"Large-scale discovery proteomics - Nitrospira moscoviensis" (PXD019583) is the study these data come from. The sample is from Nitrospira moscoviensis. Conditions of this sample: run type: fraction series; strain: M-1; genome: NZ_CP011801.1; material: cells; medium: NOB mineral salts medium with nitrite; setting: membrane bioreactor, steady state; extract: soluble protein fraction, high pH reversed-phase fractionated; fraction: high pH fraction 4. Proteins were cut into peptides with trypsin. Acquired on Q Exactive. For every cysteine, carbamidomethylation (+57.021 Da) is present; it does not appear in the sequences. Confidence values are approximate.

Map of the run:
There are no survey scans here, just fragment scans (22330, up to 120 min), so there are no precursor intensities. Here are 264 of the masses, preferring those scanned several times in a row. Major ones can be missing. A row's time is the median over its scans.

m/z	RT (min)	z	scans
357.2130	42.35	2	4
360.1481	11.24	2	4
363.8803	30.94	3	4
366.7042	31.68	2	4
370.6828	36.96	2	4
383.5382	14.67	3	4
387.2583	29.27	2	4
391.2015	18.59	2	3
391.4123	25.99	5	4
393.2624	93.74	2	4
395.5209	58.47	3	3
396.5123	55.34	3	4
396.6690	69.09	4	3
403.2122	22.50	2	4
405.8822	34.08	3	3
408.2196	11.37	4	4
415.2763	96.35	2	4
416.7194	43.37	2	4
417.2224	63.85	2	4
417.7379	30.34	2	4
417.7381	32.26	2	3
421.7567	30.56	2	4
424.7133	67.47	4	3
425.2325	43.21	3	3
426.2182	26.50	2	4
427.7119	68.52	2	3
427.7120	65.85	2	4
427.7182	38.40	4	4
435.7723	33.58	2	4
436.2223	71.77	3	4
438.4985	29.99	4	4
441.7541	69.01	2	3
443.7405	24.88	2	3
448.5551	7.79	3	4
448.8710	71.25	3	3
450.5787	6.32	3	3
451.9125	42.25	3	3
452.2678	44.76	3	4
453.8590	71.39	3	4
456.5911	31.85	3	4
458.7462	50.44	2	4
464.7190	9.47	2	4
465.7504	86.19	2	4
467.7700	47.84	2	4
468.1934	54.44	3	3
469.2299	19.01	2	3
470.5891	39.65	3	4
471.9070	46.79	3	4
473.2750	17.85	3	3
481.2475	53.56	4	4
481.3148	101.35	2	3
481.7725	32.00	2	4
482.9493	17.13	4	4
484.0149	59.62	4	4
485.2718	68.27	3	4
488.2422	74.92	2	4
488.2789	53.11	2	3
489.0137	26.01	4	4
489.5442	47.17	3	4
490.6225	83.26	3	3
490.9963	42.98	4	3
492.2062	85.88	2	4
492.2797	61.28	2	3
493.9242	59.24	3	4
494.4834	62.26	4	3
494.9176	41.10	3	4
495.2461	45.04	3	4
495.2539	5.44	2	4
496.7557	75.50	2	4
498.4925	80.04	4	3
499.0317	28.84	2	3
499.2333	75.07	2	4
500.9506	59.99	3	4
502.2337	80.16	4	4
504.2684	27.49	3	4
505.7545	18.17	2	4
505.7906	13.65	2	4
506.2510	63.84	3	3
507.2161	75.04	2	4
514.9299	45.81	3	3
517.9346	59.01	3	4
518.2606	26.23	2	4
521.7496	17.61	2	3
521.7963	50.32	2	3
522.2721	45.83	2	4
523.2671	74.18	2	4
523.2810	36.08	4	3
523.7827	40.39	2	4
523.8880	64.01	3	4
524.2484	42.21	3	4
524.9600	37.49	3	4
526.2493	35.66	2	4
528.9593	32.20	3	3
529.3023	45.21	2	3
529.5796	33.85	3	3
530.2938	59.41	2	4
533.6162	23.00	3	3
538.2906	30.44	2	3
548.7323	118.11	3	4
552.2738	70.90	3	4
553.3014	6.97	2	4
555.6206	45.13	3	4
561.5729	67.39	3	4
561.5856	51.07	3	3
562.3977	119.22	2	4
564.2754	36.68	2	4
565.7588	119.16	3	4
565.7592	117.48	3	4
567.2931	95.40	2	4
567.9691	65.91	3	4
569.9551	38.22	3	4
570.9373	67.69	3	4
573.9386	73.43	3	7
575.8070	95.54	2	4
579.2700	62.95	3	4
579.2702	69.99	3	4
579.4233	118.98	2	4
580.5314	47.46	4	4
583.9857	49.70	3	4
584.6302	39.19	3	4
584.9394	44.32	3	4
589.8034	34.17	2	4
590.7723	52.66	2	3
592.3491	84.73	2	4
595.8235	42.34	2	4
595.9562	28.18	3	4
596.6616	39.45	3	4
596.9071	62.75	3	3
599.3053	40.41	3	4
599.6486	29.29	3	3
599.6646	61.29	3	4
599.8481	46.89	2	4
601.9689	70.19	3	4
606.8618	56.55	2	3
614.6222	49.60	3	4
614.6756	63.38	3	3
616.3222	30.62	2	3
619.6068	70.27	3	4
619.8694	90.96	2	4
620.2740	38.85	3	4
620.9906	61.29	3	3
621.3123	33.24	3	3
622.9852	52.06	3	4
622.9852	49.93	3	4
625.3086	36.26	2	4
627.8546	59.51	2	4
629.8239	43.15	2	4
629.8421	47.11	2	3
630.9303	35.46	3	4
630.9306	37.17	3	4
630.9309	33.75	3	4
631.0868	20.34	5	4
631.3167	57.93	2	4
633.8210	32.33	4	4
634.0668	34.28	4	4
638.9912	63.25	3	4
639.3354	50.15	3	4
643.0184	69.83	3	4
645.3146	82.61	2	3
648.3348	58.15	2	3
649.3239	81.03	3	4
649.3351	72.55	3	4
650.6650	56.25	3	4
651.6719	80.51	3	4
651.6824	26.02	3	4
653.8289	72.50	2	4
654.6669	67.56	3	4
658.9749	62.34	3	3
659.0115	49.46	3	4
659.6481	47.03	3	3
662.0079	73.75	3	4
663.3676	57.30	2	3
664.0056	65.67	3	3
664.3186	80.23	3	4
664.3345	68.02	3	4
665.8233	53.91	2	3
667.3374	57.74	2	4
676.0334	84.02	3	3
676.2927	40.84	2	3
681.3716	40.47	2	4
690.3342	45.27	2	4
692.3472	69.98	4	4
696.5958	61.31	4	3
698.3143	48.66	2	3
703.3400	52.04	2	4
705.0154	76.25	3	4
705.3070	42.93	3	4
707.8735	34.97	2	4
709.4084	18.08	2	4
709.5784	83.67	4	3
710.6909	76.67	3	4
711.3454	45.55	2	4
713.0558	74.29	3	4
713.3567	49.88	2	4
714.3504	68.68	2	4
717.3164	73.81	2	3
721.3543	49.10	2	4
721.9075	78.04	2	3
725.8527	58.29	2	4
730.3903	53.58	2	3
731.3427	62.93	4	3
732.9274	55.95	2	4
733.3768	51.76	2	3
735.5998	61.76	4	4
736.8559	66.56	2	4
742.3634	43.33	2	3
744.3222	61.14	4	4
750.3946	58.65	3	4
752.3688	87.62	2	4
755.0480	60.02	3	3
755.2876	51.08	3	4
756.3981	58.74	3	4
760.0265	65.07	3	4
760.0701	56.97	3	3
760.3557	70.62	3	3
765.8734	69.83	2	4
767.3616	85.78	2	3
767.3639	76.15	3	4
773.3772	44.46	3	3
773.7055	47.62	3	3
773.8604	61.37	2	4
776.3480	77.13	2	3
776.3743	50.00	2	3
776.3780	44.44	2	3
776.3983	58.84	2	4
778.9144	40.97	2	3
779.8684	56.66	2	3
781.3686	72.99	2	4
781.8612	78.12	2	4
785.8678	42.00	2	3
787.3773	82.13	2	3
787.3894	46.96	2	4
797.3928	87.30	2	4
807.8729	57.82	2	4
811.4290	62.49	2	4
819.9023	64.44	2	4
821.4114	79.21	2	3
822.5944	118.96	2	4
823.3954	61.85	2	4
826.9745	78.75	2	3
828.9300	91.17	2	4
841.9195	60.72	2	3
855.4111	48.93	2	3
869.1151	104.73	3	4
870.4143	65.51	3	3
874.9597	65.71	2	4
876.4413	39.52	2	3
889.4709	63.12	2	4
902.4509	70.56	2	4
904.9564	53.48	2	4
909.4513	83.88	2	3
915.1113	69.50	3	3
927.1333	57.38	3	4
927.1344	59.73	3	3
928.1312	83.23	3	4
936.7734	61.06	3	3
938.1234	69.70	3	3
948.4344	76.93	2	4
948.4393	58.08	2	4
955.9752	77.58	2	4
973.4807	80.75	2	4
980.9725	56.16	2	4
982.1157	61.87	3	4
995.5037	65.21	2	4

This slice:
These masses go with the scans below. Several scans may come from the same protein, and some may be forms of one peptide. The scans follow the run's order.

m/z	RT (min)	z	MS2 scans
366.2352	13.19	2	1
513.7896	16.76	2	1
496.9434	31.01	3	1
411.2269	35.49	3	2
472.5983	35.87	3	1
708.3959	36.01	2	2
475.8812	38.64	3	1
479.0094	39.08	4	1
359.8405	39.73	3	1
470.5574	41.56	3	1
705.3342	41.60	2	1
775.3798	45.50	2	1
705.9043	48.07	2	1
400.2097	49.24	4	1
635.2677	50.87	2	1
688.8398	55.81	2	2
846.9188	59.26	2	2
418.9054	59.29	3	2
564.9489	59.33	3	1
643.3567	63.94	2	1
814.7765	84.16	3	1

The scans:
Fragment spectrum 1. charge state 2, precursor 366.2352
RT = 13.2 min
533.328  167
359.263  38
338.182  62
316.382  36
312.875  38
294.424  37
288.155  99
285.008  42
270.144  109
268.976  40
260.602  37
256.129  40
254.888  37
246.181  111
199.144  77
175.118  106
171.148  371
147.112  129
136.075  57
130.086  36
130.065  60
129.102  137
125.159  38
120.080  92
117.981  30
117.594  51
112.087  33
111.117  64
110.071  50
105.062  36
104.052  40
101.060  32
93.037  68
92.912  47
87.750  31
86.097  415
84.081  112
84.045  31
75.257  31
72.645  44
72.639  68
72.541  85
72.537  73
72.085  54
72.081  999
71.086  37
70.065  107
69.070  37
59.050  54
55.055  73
Best candidate: VVSSIVK 95%
Protein: RNA polymerase, sigma-54 (Sigma N) factor (rpoN, A0A0K2G9L8)
Ions assigned: immonium V (72.081), immonium K-NH3 (84.081), immonium L/I (86.097), y1-H2O (129.102), y1-NH3 (130.086), y1 (147.112), a2 (171.148), b2 (199.144), y2 (246.181), internal SSI-H2O (270.144), internal SSI (288.155), y3 (359.263), y5 (533.328)

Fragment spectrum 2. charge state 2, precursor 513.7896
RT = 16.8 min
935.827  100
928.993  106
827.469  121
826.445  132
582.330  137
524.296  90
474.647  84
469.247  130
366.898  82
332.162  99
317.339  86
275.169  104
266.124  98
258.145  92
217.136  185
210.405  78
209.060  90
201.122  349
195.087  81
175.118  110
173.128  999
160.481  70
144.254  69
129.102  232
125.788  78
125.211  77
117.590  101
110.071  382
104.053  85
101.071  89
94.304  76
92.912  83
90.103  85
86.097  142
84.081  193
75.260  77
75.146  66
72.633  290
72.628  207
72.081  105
Best candidate: TVMIIGHQK 99%
Protein: Acetyl-coenzyme A carboxylase carboxyl transferase subunit alpha (accA, A0A0K2GBY5)
Ions assigned: immonium V (72.081), immonium K-NH3 (84.081), immonium L/I (86.097), immonium Q (101.071), immonium M (104.053), immonium H (110.071), y1-H2O (129.102), a2 (173.128), internal GH (195.087), b2 (201.122), y2-NH3 (258.145), internal HQ (266.124), y2 (275.169), b3 (332.162), y4 (469.247), y5 (582.330), y7 (826.445)

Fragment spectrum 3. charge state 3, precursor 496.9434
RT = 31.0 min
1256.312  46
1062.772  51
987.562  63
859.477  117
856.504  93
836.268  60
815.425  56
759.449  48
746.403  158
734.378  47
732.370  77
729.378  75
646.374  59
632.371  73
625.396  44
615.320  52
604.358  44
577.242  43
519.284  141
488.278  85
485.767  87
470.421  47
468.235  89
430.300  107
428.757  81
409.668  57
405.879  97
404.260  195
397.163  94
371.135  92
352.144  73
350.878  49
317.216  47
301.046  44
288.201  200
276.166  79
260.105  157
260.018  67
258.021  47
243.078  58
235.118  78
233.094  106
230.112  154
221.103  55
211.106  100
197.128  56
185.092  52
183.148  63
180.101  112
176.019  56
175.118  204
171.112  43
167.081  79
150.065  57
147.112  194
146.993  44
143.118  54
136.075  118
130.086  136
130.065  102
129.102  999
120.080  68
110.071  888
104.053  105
Best candidate: LKEMQLNLDKTR 98%
Protein: Periplasmic heavy metal sensor (NITMOv2_3763, A0A0K2GH25)
Ions assigned: immonium M (104.053), y1 (175.118), y2 (276.166), y3 (404.260), b8++ (485.767), y4 (519.284), y10-H2O++ (615.320), y5 (632.371), y6-NH3 (729.378), y6 (746.403), y8 (987.562)
Apparently also in the isolation window: HPLTDIGLK (2+), giving y1 (147.112), b2 (235.118), y3 (317.216), y4 (430.300), y6 (646.374), b7 (734.378), y8 (856.504)

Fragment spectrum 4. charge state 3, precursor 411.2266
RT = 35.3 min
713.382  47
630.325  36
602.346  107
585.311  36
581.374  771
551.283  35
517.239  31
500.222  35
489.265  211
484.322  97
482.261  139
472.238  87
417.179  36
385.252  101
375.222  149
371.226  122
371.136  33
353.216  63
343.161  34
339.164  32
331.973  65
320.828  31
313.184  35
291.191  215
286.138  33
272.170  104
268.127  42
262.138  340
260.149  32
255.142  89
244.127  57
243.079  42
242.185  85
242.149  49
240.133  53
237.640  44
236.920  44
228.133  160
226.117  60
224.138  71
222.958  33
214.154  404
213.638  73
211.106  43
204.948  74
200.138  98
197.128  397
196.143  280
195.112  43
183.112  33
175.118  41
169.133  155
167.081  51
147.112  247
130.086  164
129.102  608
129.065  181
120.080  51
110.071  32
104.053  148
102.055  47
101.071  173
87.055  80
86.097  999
Relative to scan 3, this peptide measures about 257.15 Da lighter. Moved by the same mass: scan 3's y3 to 147.112 (y1 here), y4 to 262.138 (y2 here), y5 to 375.222 (y3 here), y6 to 489.265 (y4 here).
Best candidate: LKEMQLNLDK 99%
Protein: Periplasmic heavy metal sensor (NITMOv2_3763, A0A0K2GH25)
Ions assigned: immonium L/I (86.097), immonium N (87.055), immonium Q (101.071), immonium E (102.055), immonium M (104.053), y1-H2O (129.102), y1-NH3 (130.086), y1 (147.112), b2 (242.185), y2-H2O (244.127), y2 (262.138), internal NLD (343.161), b3-H2O (353.216), b3 (371.226), y3 (375.222), y4-NH3 (472.238), y4 (489.265), internal KEMQ (517.239), y9-NH3++ (551.283), y5 (602.346), b5 (630.325), y6-NH3 (713.382)

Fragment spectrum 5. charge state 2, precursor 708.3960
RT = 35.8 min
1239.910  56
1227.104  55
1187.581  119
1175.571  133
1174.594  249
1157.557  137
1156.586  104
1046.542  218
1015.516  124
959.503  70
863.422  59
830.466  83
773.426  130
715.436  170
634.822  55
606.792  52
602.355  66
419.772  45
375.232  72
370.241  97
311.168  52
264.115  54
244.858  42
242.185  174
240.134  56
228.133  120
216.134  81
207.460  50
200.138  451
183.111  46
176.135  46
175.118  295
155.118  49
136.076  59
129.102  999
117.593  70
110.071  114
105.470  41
Best candidate: LKQSEDLQVSLR 99%
Protein: Periplasmic heavy metal sensor (NITMOv2_3763, A0A0K2GH25)
Ions assigned: y1 (175.118), b2 (242.185), b3 (370.241), y3 (375.232), y5 (602.355), y6 (715.436), y7 (830.466), y8 (959.503), y9 (1046.542), y10-H2O (1156.586), y10-NH3 (1157.557), y10 (1174.594)

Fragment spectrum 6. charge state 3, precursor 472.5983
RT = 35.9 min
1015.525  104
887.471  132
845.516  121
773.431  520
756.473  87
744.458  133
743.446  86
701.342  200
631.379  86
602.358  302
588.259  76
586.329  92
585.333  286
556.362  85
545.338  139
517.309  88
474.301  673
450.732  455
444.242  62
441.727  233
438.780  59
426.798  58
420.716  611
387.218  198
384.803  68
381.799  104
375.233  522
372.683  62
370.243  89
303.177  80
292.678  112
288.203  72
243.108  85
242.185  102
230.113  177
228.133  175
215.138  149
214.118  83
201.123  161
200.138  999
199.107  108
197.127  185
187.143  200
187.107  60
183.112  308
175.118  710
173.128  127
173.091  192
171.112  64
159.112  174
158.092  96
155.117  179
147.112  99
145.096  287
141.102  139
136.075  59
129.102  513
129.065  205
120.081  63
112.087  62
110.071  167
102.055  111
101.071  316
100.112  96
Same neutral mass as scan 5, in a different charge state and at about the same time. The peaks in common include that scan's b2, b3, y1, y3 and y5.
Best candidate: LKQSEDLQVSLR 99%
Protein: Periplasmic heavy metal sensor (NITMOv2_3763, A0A0K2GH25)
Ions assigned: immonium Q (101.071), immonium E (102.055), immonium R-NH3 (112.087), y1-NH3 (158.092), y1 (175.118), b2 (242.185), y2 (288.203), y5-H2O++ (292.678), b3 (370.243), y3 (375.233), y4 (474.301), y5-NH3 (585.333), y5 (602.358), b6 (701.342)
Apparently also in the isolation window: NITAGANPMEIKR (3+), giving b2 (228.133), y4 (545.338), y6 (773.431), y7 (887.471), y9 (1015.525)

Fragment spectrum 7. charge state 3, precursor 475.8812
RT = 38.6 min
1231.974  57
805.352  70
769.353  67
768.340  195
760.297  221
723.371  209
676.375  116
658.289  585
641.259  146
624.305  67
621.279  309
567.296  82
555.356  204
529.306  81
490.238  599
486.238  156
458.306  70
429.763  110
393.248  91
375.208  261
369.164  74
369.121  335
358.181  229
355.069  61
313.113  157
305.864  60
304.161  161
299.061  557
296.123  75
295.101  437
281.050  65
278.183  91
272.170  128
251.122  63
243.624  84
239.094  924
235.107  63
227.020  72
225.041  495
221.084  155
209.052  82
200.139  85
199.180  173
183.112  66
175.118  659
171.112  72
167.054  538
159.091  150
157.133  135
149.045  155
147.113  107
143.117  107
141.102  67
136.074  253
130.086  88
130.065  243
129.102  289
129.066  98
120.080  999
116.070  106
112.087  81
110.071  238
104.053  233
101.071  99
Best candidate: RGSGQGDFMWER 99%
Protein: Putative Tn7-like transposition protein C (NITMOv2_0118, A0A0K2G6J0)
Ions assigned: immonium Q (101.071), immonium M (104.053), immonium R-NH3 (112.087), immonium F (120.080), immonium W (159.091), y1 (175.118), b5-NH3++ (235.107), b5++ (243.624), y2 (304.161), b4 (358.181), b5 (486.238), y3 (490.238), y4 (621.279), b7-NH3 (641.259), b7 (658.289), y5 (768.340), b8 (805.352)

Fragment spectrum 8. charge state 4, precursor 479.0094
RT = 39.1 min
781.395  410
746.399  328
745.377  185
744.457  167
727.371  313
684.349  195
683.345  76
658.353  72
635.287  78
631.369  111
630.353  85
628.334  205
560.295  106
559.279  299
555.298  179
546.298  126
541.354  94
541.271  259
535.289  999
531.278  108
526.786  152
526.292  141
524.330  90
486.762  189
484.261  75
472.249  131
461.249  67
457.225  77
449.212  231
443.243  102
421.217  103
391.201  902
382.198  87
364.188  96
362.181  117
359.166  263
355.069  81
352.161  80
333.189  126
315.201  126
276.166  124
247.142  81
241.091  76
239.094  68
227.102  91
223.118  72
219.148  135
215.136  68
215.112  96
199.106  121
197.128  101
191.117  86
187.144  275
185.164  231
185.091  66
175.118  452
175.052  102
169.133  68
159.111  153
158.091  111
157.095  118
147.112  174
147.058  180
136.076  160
Best candidate: RSDISVSVPSNTEPLRR 99%
Protein: Lipoprotein (NITMOv2_0841, A0A0K2G8H7)
Ions assigned: y1-NH3 (158.091), y1 (175.118), b3 (359.166), b7-H2O++ (364.188), y7++ (443.243), b4 (472.249), y8++ (486.762), y4-NH3 (524.330), y9++ (535.289), b5-H2O (541.271), y4 (541.354), b5 (559.279), y11++ (628.334), a6 (630.353), b6 (658.353), b7-H2O (727.371), b7 (745.377)

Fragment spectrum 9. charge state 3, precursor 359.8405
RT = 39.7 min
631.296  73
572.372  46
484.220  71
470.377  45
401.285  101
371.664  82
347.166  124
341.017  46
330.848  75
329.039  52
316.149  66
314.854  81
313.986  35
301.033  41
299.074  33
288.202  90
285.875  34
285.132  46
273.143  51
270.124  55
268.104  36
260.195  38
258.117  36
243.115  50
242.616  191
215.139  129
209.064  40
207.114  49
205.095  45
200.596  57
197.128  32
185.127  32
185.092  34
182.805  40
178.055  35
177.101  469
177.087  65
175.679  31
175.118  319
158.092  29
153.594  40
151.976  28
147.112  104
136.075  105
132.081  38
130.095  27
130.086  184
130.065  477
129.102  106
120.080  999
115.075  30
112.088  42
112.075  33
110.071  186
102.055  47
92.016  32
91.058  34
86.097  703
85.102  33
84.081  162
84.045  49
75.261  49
Best candidate: GFLEFHGDR 99%
Protein: Acetyl-coenzyme A carboxylase carboxyl transferase subunit alpha (accA, A0A0K2GBY5)
Ions assigned: immonium E-H2O (84.045), immonium L/I (86.097), immonium E (102.055), immonium H (110.071), immonium R-NH3 (112.088), immonium F (120.080), y1-NH3 (158.092), y1 (175.118), a2 (177.101), b2 (205.095), y4++ (242.616), internal FH (285.132), y5++ (316.149), y3 (347.166), y6-H2O++ (371.664), y4 (484.220), y5 (631.296)

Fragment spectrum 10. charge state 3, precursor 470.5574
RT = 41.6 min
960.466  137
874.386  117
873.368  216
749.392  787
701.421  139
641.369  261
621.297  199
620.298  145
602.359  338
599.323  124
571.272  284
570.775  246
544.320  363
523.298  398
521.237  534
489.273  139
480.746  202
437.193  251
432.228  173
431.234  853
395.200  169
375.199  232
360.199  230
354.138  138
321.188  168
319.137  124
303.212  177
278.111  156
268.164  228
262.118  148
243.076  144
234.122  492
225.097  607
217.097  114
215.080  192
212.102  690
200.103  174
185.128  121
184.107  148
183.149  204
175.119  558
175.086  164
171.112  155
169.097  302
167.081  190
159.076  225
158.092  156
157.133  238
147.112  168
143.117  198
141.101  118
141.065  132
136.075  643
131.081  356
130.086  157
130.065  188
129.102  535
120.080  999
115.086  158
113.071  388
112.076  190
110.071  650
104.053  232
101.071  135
Best candidate: NFGMPNPEGYRK 99%
Protein: Acetyl-coenzyme A carboxylase carboxyl transferase subunit alpha (accA, A0A0K2GBY5)
Ions assigned: immonium M (104.053), immonium F (120.080), y1-H2O (129.102), y1-NH3 (130.086), immonium Y (136.075), y1 (147.112), a2 (234.122), b2 (262.118), y2 (303.212), b3 (319.137), y6++ (375.199), y8++ (480.746), y4 (523.298), y6 (749.392)
Apparently also in the isolation window: SHEGPDLHPAVVPLAQGR (4+), giving y1 (175.119), b2 (225.097), b3 (354.138), y3 (360.199), y4 (431.234), y5 (544.320), y6 (641.369)

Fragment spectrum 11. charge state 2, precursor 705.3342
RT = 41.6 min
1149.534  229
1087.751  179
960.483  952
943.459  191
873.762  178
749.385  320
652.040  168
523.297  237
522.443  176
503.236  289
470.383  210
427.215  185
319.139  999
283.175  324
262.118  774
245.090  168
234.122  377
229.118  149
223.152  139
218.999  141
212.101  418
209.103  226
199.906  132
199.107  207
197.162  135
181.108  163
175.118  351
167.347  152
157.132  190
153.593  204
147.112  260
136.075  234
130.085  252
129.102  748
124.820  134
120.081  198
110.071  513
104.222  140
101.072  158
Same neutral mass as scan 10, at another charge and at about the same time. The peaks in common include that scan's b2, b3, y1, y4 and y6.
Best candidate: NFGMPNPEGYRK 99%
Protein: Acetyl-coenzyme A carboxylase carboxyl transferase subunit alpha (accA, A0A0K2GBY5)
Ions assigned: immonium F (120.081), y1-H2O (129.102), y1-NH3 (130.085), immonium Y (136.075), y1 (147.112), internal PN (212.101), a2 (234.122), b2-NH3 (245.090), b2 (262.118), b3 (319.139), y4 (523.297), y6 (749.385), y8-NH3 (943.459), y8 (960.483)

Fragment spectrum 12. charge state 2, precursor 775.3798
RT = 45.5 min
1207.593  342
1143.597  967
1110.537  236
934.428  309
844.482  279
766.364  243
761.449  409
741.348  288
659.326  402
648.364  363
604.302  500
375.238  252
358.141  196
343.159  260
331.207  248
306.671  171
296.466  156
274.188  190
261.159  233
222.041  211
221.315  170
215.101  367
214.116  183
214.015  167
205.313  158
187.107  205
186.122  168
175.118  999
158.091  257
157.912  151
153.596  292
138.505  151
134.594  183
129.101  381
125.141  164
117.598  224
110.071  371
Best candidate: VDQPSDM[Oxidation]LSSVTVR 99%
Protein: RNA polymerase, sigma-54 (Sigma N) factor (rpoN, A0A0K2G9L8)
Ions assigned: y1-NH3 (158.091), y1 (175.118), a2 (187.107), b2 (215.101), y2 (274.188), b3 (343.159), y3 (375.238), y11++ (604.302), y6 (648.364), y12-H2O++ (659.326), y7 (761.449), precursor-H2O++ (766.364), y8-CH4SO (844.482), y10 (1110.537), y11-CH4SO (1143.597), y11 (1207.593)

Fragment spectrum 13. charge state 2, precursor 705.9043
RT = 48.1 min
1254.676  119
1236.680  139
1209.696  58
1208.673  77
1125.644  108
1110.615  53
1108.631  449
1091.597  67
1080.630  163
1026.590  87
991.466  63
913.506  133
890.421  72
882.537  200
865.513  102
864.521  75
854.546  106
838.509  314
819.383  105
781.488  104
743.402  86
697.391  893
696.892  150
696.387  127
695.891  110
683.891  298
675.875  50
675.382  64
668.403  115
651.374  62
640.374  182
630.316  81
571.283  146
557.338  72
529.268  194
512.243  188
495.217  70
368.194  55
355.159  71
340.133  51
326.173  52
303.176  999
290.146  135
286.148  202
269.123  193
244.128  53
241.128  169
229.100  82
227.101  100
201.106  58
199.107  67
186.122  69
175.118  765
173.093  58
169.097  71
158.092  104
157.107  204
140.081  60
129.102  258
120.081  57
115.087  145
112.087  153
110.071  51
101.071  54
Best candidate: REVLGLLTPEQR 99%
Protein: Periplasmic heavy metal sensor (NITMOv2_3763, A0A0K2GH25)
Ions assigned: immonium Q (101.071), immonium R-NH3 (112.087), y1-H2O (157.107), y1-NH3 (158.092), y1 (175.118), internal TP (199.107), internal PE (227.101), b2-NH3 (269.123), b2 (286.148), y2 (303.176), internal PEQ (355.159), b3-NH3 (368.194), y4-NH3 (512.243), y4 (529.268), y5 (630.316), b6-NH3 (651.374), b6 (668.403), precursor-H2O++ (696.892), precursor-NH3++ (697.391), y6 (743.402), b7 (781.488), a8 (854.546), b8-H2O (864.521), b8-NH3 (865.513), b8 (882.537), y8 (913.506), y9 (1026.590), a10 (1080.630), b10-NH3 (1091.597), b10 (1108.631), y10 (1125.644), b11 (1236.680)

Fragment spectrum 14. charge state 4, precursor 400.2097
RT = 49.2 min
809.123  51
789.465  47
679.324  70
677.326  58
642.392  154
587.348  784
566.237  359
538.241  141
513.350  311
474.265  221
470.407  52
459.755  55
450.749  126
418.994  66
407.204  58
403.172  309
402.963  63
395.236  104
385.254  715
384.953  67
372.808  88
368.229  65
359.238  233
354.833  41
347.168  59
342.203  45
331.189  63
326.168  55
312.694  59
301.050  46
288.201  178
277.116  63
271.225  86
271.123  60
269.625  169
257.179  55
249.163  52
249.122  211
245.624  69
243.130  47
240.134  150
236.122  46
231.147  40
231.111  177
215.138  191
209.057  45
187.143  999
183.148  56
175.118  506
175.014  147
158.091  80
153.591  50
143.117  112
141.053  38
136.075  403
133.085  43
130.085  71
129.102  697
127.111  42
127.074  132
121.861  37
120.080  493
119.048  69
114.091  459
Best candidate: MRDYLEFEKPIR via the M+1 peak 99%
Protein: Acetyl-coenzyme A carboxylase carboxyl transferase subunit alpha (accA, A0A0K2GBY5)
Ions assigned: immonium F (120.080), immonium Y (136.075), y1-NH3 (158.091), y1 (175.118), y4++ (257.179), b2-NH3 (271.123), y2 (288.201), y5-H2O++ (312.694), y3-NH3 (368.229), y3 (385.254), y6++ (395.236), b3 (403.172), y7-H2O++ (450.749), y7++ (459.755), y4 (513.350), a4 (538.241), b4 (566.237), y5 (642.392), b5 (679.324), y6 (789.465)

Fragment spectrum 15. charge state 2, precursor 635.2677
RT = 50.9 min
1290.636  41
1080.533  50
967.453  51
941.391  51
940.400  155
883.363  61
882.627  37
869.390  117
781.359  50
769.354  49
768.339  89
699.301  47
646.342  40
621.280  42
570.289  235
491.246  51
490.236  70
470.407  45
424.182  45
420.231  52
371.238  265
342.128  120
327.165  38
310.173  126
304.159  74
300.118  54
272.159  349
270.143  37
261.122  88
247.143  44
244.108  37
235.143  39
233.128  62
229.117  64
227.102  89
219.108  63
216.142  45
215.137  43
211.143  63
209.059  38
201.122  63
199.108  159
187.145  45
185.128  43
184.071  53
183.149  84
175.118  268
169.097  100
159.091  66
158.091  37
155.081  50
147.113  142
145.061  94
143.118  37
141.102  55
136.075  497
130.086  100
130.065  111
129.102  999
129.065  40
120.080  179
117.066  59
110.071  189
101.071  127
Against scan 7, this peptide measures about 156.10 Da lighter. Recurring here: that scan's y1, y2, y3, y4 and y5.
Best candidate: GSGQGDFMWER 99%
Protein: Putative Tn7-like transposition protein C (NITMOv2_0118, A0A0K2G6J0)
Ions assigned: immonium Q (101.071), a2 (117.066), immonium F (120.080), b2 (145.061), y1-NH3 (158.091), immonium W (159.091), y1 (175.118), b3-H2O (184.071), y2 (304.159), y3 (490.236), y4 (621.280), y5 (768.339), y6 (883.363), y7 (940.400)

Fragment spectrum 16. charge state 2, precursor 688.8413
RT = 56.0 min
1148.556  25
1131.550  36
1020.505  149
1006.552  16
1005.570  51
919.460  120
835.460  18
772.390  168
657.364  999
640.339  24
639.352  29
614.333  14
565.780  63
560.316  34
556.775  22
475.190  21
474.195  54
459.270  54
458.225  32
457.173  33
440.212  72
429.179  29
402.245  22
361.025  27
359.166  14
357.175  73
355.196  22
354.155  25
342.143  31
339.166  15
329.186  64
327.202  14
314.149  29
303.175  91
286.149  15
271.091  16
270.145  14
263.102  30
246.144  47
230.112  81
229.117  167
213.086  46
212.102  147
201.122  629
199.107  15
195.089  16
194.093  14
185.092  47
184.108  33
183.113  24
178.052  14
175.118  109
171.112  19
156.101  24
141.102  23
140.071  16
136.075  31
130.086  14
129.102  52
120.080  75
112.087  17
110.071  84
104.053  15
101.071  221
Best candidate: DIQTFDPTGVGAR 99%
Protein: RNA polymerase, sigma-54 (Sigma N) factor (rpoN, A0A0K2G9L8)
Ions assigned: immonium Q (101.071), immonium R-NH3 (112.087), immonium F (120.080), internal PT-CO (171.112), y1 (175.118), internal DP-CO (185.092), internal PT (199.107), a2 (201.122), internal QT-H2O (212.102), internal DP (213.086), b2 (229.117), internal QT (230.112), internal FD (263.102), y3-NH3 (286.149), y3 (303.175), y7++ (329.186), b3-H2O (339.166), internal PTGV (355.196), b3 (357.175), y4 (402.245), b4-H2O (440.212), b4 (458.225), y5 (459.270), y6 (560.316), y11-H2O++ (565.780), y7-H2O (639.352), y7-NH3 (640.339), y7 (657.364), y8 (772.390), y9 (919.460), y10 (1020.505), y11 (1148.556)

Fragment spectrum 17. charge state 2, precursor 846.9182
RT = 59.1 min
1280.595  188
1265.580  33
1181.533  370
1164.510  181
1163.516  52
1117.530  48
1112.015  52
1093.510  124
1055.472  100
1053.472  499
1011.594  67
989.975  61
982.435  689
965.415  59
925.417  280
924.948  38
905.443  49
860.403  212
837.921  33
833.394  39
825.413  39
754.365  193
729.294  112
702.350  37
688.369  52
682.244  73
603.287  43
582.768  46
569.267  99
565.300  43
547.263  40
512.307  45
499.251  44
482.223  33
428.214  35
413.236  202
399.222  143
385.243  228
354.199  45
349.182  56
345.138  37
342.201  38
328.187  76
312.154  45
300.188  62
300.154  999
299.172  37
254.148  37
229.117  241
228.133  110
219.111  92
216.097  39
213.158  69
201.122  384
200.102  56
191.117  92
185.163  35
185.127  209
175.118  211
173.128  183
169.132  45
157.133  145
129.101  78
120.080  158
Best candidate: ALDIVQAGPVCGYSSR 99%
Protein: Malate dehydrogenase (mdh, A0A0K2GHM5)
Ions assigned: a2 (157.133), y1 (175.118), b2 (185.127), internal IV-CO (185.163), internal QA (200.102), internal IV (213.158), internal VQ (228.133), internal LD (229.117), internal GPV (254.148), internal VQA (299.172), b3 (300.154), internal DIV (328.187), internal LDI (342.201), y3 (349.182), a4 (385.243), b4 (413.236), b5 (512.307), y5 (569.267), y6 (729.294), precursor-H2O++ (837.921), y8 (925.417), y9-NH3 (965.415), y9 (982.435), y10 (1053.472), y11-H2O (1163.516), y11-NH3 (1164.510), y11 (1181.533), y12 (1280.595)
Apparently also in the isolation window: SIVETAPYMHDGVFK (2+), giving b2 (201.122), b3 (300.188), y6 (702.350), y7 (833.394), y9 (1093.510)

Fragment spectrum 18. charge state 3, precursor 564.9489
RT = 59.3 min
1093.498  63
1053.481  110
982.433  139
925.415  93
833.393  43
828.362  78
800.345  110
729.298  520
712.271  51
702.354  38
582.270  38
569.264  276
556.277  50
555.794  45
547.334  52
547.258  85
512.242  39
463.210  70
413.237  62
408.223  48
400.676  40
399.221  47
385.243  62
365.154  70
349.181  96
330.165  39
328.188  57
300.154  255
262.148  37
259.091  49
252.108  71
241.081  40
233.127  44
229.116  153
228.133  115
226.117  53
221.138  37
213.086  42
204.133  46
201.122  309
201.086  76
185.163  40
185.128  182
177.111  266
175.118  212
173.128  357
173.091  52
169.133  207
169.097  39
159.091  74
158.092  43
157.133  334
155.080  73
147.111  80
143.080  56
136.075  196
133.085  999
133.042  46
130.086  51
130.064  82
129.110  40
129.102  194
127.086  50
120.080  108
The same neutral mass as scan 17, at another charge and at about the same time. The peaks in common include scan 17's b4, y1, y3, y5, y6, y8, y9 and y10.
Best candidate: ALDIVQAGPVCGYSSR 99%
Protein: Malate dehydrogenase (mdh, A0A0K2GHM5)
Ions assigned: immonium C(cam) (133.042), immonium Y (136.075), a2 (157.133), y1-NH3 (158.092), y1 (175.118), b2 (185.128), internal AGP (226.117), y2 (262.148), b3 (300.154), internal DIV (328.188), y3 (349.181), y6++ (365.154), a4 (385.243), b4 (413.237), y8++ (463.210), y4 (512.242), y5 (569.264), y11-H2O++ (582.270), y6-NH3 (712.271), y6 (729.298), y7 (828.362), y8 (925.415), y9 (982.433), y10 (1053.481)

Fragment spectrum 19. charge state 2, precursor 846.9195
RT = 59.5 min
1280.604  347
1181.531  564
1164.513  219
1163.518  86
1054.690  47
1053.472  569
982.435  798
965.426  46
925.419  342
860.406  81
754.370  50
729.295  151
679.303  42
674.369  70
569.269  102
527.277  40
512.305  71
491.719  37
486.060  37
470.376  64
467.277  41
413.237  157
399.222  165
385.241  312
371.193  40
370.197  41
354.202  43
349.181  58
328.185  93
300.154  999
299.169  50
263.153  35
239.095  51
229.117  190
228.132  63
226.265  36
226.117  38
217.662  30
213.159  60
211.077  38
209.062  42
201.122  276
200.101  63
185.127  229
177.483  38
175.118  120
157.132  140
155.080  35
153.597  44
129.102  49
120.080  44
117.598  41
The same neutral mass as scan 18, in a different charge state and at about the same time. The peaks in common include that scan's b4, y1, y3, y5, y6, y8, y9 and y10.
Best candidate: ALDIVQAGPVCGYSSR 99%
Protein: Malate dehydrogenase (mdh, A0A0K2GHM5)
Ions assigned: internal GP (155.080), a2 (157.132), y1 (175.118), b2 (185.127), internal QA (200.101), internal LD-CO (201.122), internal IV (213.159), internal AGP (226.117), internal VQ (228.132), internal LD (229.117), internal VQA (299.169), b3 (300.154), internal DIV (328.185), y3 (349.181), a4 (385.241), b4 (413.237), y9++ (491.719), b5 (512.305), y5 (569.269), y6 (729.295), y8 (925.419), y9 (982.435), y10 (1053.472), y11-H2O (1163.518), y11-NH3 (1164.513), y11 (1181.531), y12 (1280.604)

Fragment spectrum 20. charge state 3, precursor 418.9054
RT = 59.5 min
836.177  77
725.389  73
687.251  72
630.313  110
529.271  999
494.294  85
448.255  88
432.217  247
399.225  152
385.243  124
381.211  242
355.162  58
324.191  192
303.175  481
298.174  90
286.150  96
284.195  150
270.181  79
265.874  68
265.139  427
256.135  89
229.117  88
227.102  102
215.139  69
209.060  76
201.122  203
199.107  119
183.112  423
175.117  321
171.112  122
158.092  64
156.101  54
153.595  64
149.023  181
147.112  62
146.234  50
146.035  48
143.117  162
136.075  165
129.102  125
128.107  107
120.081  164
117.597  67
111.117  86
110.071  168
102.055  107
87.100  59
Compared with scan 13, this peptide measures about 156.10 Da lighter. Shared peaks include scan 13's y1, y2, y4 and y5.
Best candidate: EVLGLLTPEQR 99%
Protein: Periplasmic heavy metal sensor (NITMOv2_3763, A0A0K2GH25)
Ions assigned: a1 (102.055), internal LG-CO (143.117), y1-NH3 (158.092), internal LG (171.112), y1 (175.117), internal TP (199.107), a2 (201.122), internal LT (215.139), internal PE (227.102), b2 (229.117), y4-H2O++ (256.135), y4++ (265.139), internal VLG (270.181), internal LGL (284.195), y2-NH3 (286.150), y2 (303.175), b3-H2O (324.191), b4-H2O (381.211), internal GLLT (385.243), b4 (399.225), y3 (432.217), y8-H2O++ (448.255), b5-H2O (494.294), y4 (529.271), y5 (630.313), y6-H2O (725.389)

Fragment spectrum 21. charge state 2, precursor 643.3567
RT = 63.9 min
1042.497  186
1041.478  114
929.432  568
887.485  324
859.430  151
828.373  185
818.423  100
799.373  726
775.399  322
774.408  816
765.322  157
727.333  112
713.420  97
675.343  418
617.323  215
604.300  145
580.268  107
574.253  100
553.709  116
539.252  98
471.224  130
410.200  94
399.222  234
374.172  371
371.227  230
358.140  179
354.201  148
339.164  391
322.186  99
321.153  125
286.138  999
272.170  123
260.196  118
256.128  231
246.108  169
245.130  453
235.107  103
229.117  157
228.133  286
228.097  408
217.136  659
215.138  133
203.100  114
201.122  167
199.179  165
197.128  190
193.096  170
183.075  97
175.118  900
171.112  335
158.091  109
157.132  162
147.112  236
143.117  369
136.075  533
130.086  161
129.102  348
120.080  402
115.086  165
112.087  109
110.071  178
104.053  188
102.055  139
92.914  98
Best candidate: GLDLIVANDVTR 99%
Protein: Coenzyme A biosynthesis bifunctional protein CoaBC (coaBC, A0A0K2GCB7)
Ions assigned: immonium R-NH3 (112.087), a2 (143.117), y1-NH3 (158.091), b2 (171.112), y1 (175.118), b3 (286.138), a4 (371.227), b4 (399.222), y5 (604.300), y6 (675.343), y7 (774.408), y8 (887.485)
Apparently also in the isolation window: SSAITTFEEFR (2+), giving b3 (246.108), y2 (322.186), y4 (580.268), y5 (727.333), y7 (929.432)

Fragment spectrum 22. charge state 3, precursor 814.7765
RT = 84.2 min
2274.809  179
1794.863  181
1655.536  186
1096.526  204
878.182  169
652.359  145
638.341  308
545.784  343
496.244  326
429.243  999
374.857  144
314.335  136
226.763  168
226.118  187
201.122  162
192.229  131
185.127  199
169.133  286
Best candidate: LAEKDRYDVVLVDIVEGVPQGK 60%
Protein: Malate dehydrogenase (mdh, A0A0K2GHM5), if the peptide is right
Ions assigned: b2 (185.127), internal PQ (226.118), y4 (429.243), b8++ (496.244), b9++ (545.784)

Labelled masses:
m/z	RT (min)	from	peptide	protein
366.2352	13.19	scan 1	VVSSIVK	rpoN
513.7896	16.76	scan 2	TVMIIGHQK	accA
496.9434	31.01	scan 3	LKEMQLNLDKTR	Periplasmic heavy metal sensor (A0A0K2GH25)
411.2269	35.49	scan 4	LKEMQLNLDK	Periplasmic heavy metal sensor (A0A0K2GH25)
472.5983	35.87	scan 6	LKQSEDLQVSLR	Periplasmic heavy metal sensor (A0A0K2GH25)
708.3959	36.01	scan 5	LKQSEDLQVSLR	Periplasmic heavy metal sensor (A0A0K2GH25)
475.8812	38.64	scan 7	RGSGQGDFMWER	Putative Tn7-like transposition protein C (A0A0K2G6J0)
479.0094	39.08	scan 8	RSDISVSVPSNTEPLRR	Lipoprotein (A0A0K2G8H7)
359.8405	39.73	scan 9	GFLEFHGDR	accA
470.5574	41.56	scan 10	NFGMPNPEGYRK	accA
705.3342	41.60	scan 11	NFGMPNPEGYRK	accA
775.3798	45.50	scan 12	VDQPSDM[Oxidation]LSSVTVR	rpoN
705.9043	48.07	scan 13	REVLGLLTPEQR	Periplasmic heavy metal sensor (A0A0K2GH25)
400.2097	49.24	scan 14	MRDYLEFEKPIR via the M+1 peak	accA
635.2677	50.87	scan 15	GSGQGDFMWER	Putative Tn7-like transposition protein C (A0A0K2G6J0)
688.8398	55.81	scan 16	DIQTFDPTGVGAR	rpoN
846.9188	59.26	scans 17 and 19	ALDIVQAGPVCGYSSR	mdh
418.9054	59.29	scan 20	EVLGLLTPEQR	Periplasmic heavy metal sensor (A0A0K2GH25)
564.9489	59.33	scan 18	ALDIVQAGPVCGYSSR	mdh
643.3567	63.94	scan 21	GLDLIVANDVTR	coaBC
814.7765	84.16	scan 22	LAEKDRYDVVLVDIVEGVPQGK (uncertain)	mdh, if the peptide is right

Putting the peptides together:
- Scans 1, 12 and 16: 3 peptides of RNA polymerase, sigma-54 (Sigma N) factor (rpoN, A0A0K2G9L8). These scans cover residues 192-204, 366-372 and 433-446 of its 502 residues.
- Scans 2, 9, 10, 11 and 14: 4 peptides of Acetyl-coenzyme A carboxylase carboxyl transferase subunit alpha (accA, A0A0K2GBY5). These scans cover residues 1-12, 80-88, 107-115 and 126-137 of its 321 residues.
- Scans 3, 4, 5, 6, 13 and 20: 5 peptides of Periplasmic heavy metal sensor (NITMOv2_3763, A0A0K2GH25). These scans cover residues 82-93, 125-136 and 144-155 of its 210 residues.
- Scans 7 and 15: 2 peptides of Putative Tn7-like transposition protein C (NITMOv2_0118, A0A0K2G6J0). These scans cover residues 300-311 of its 530 residues.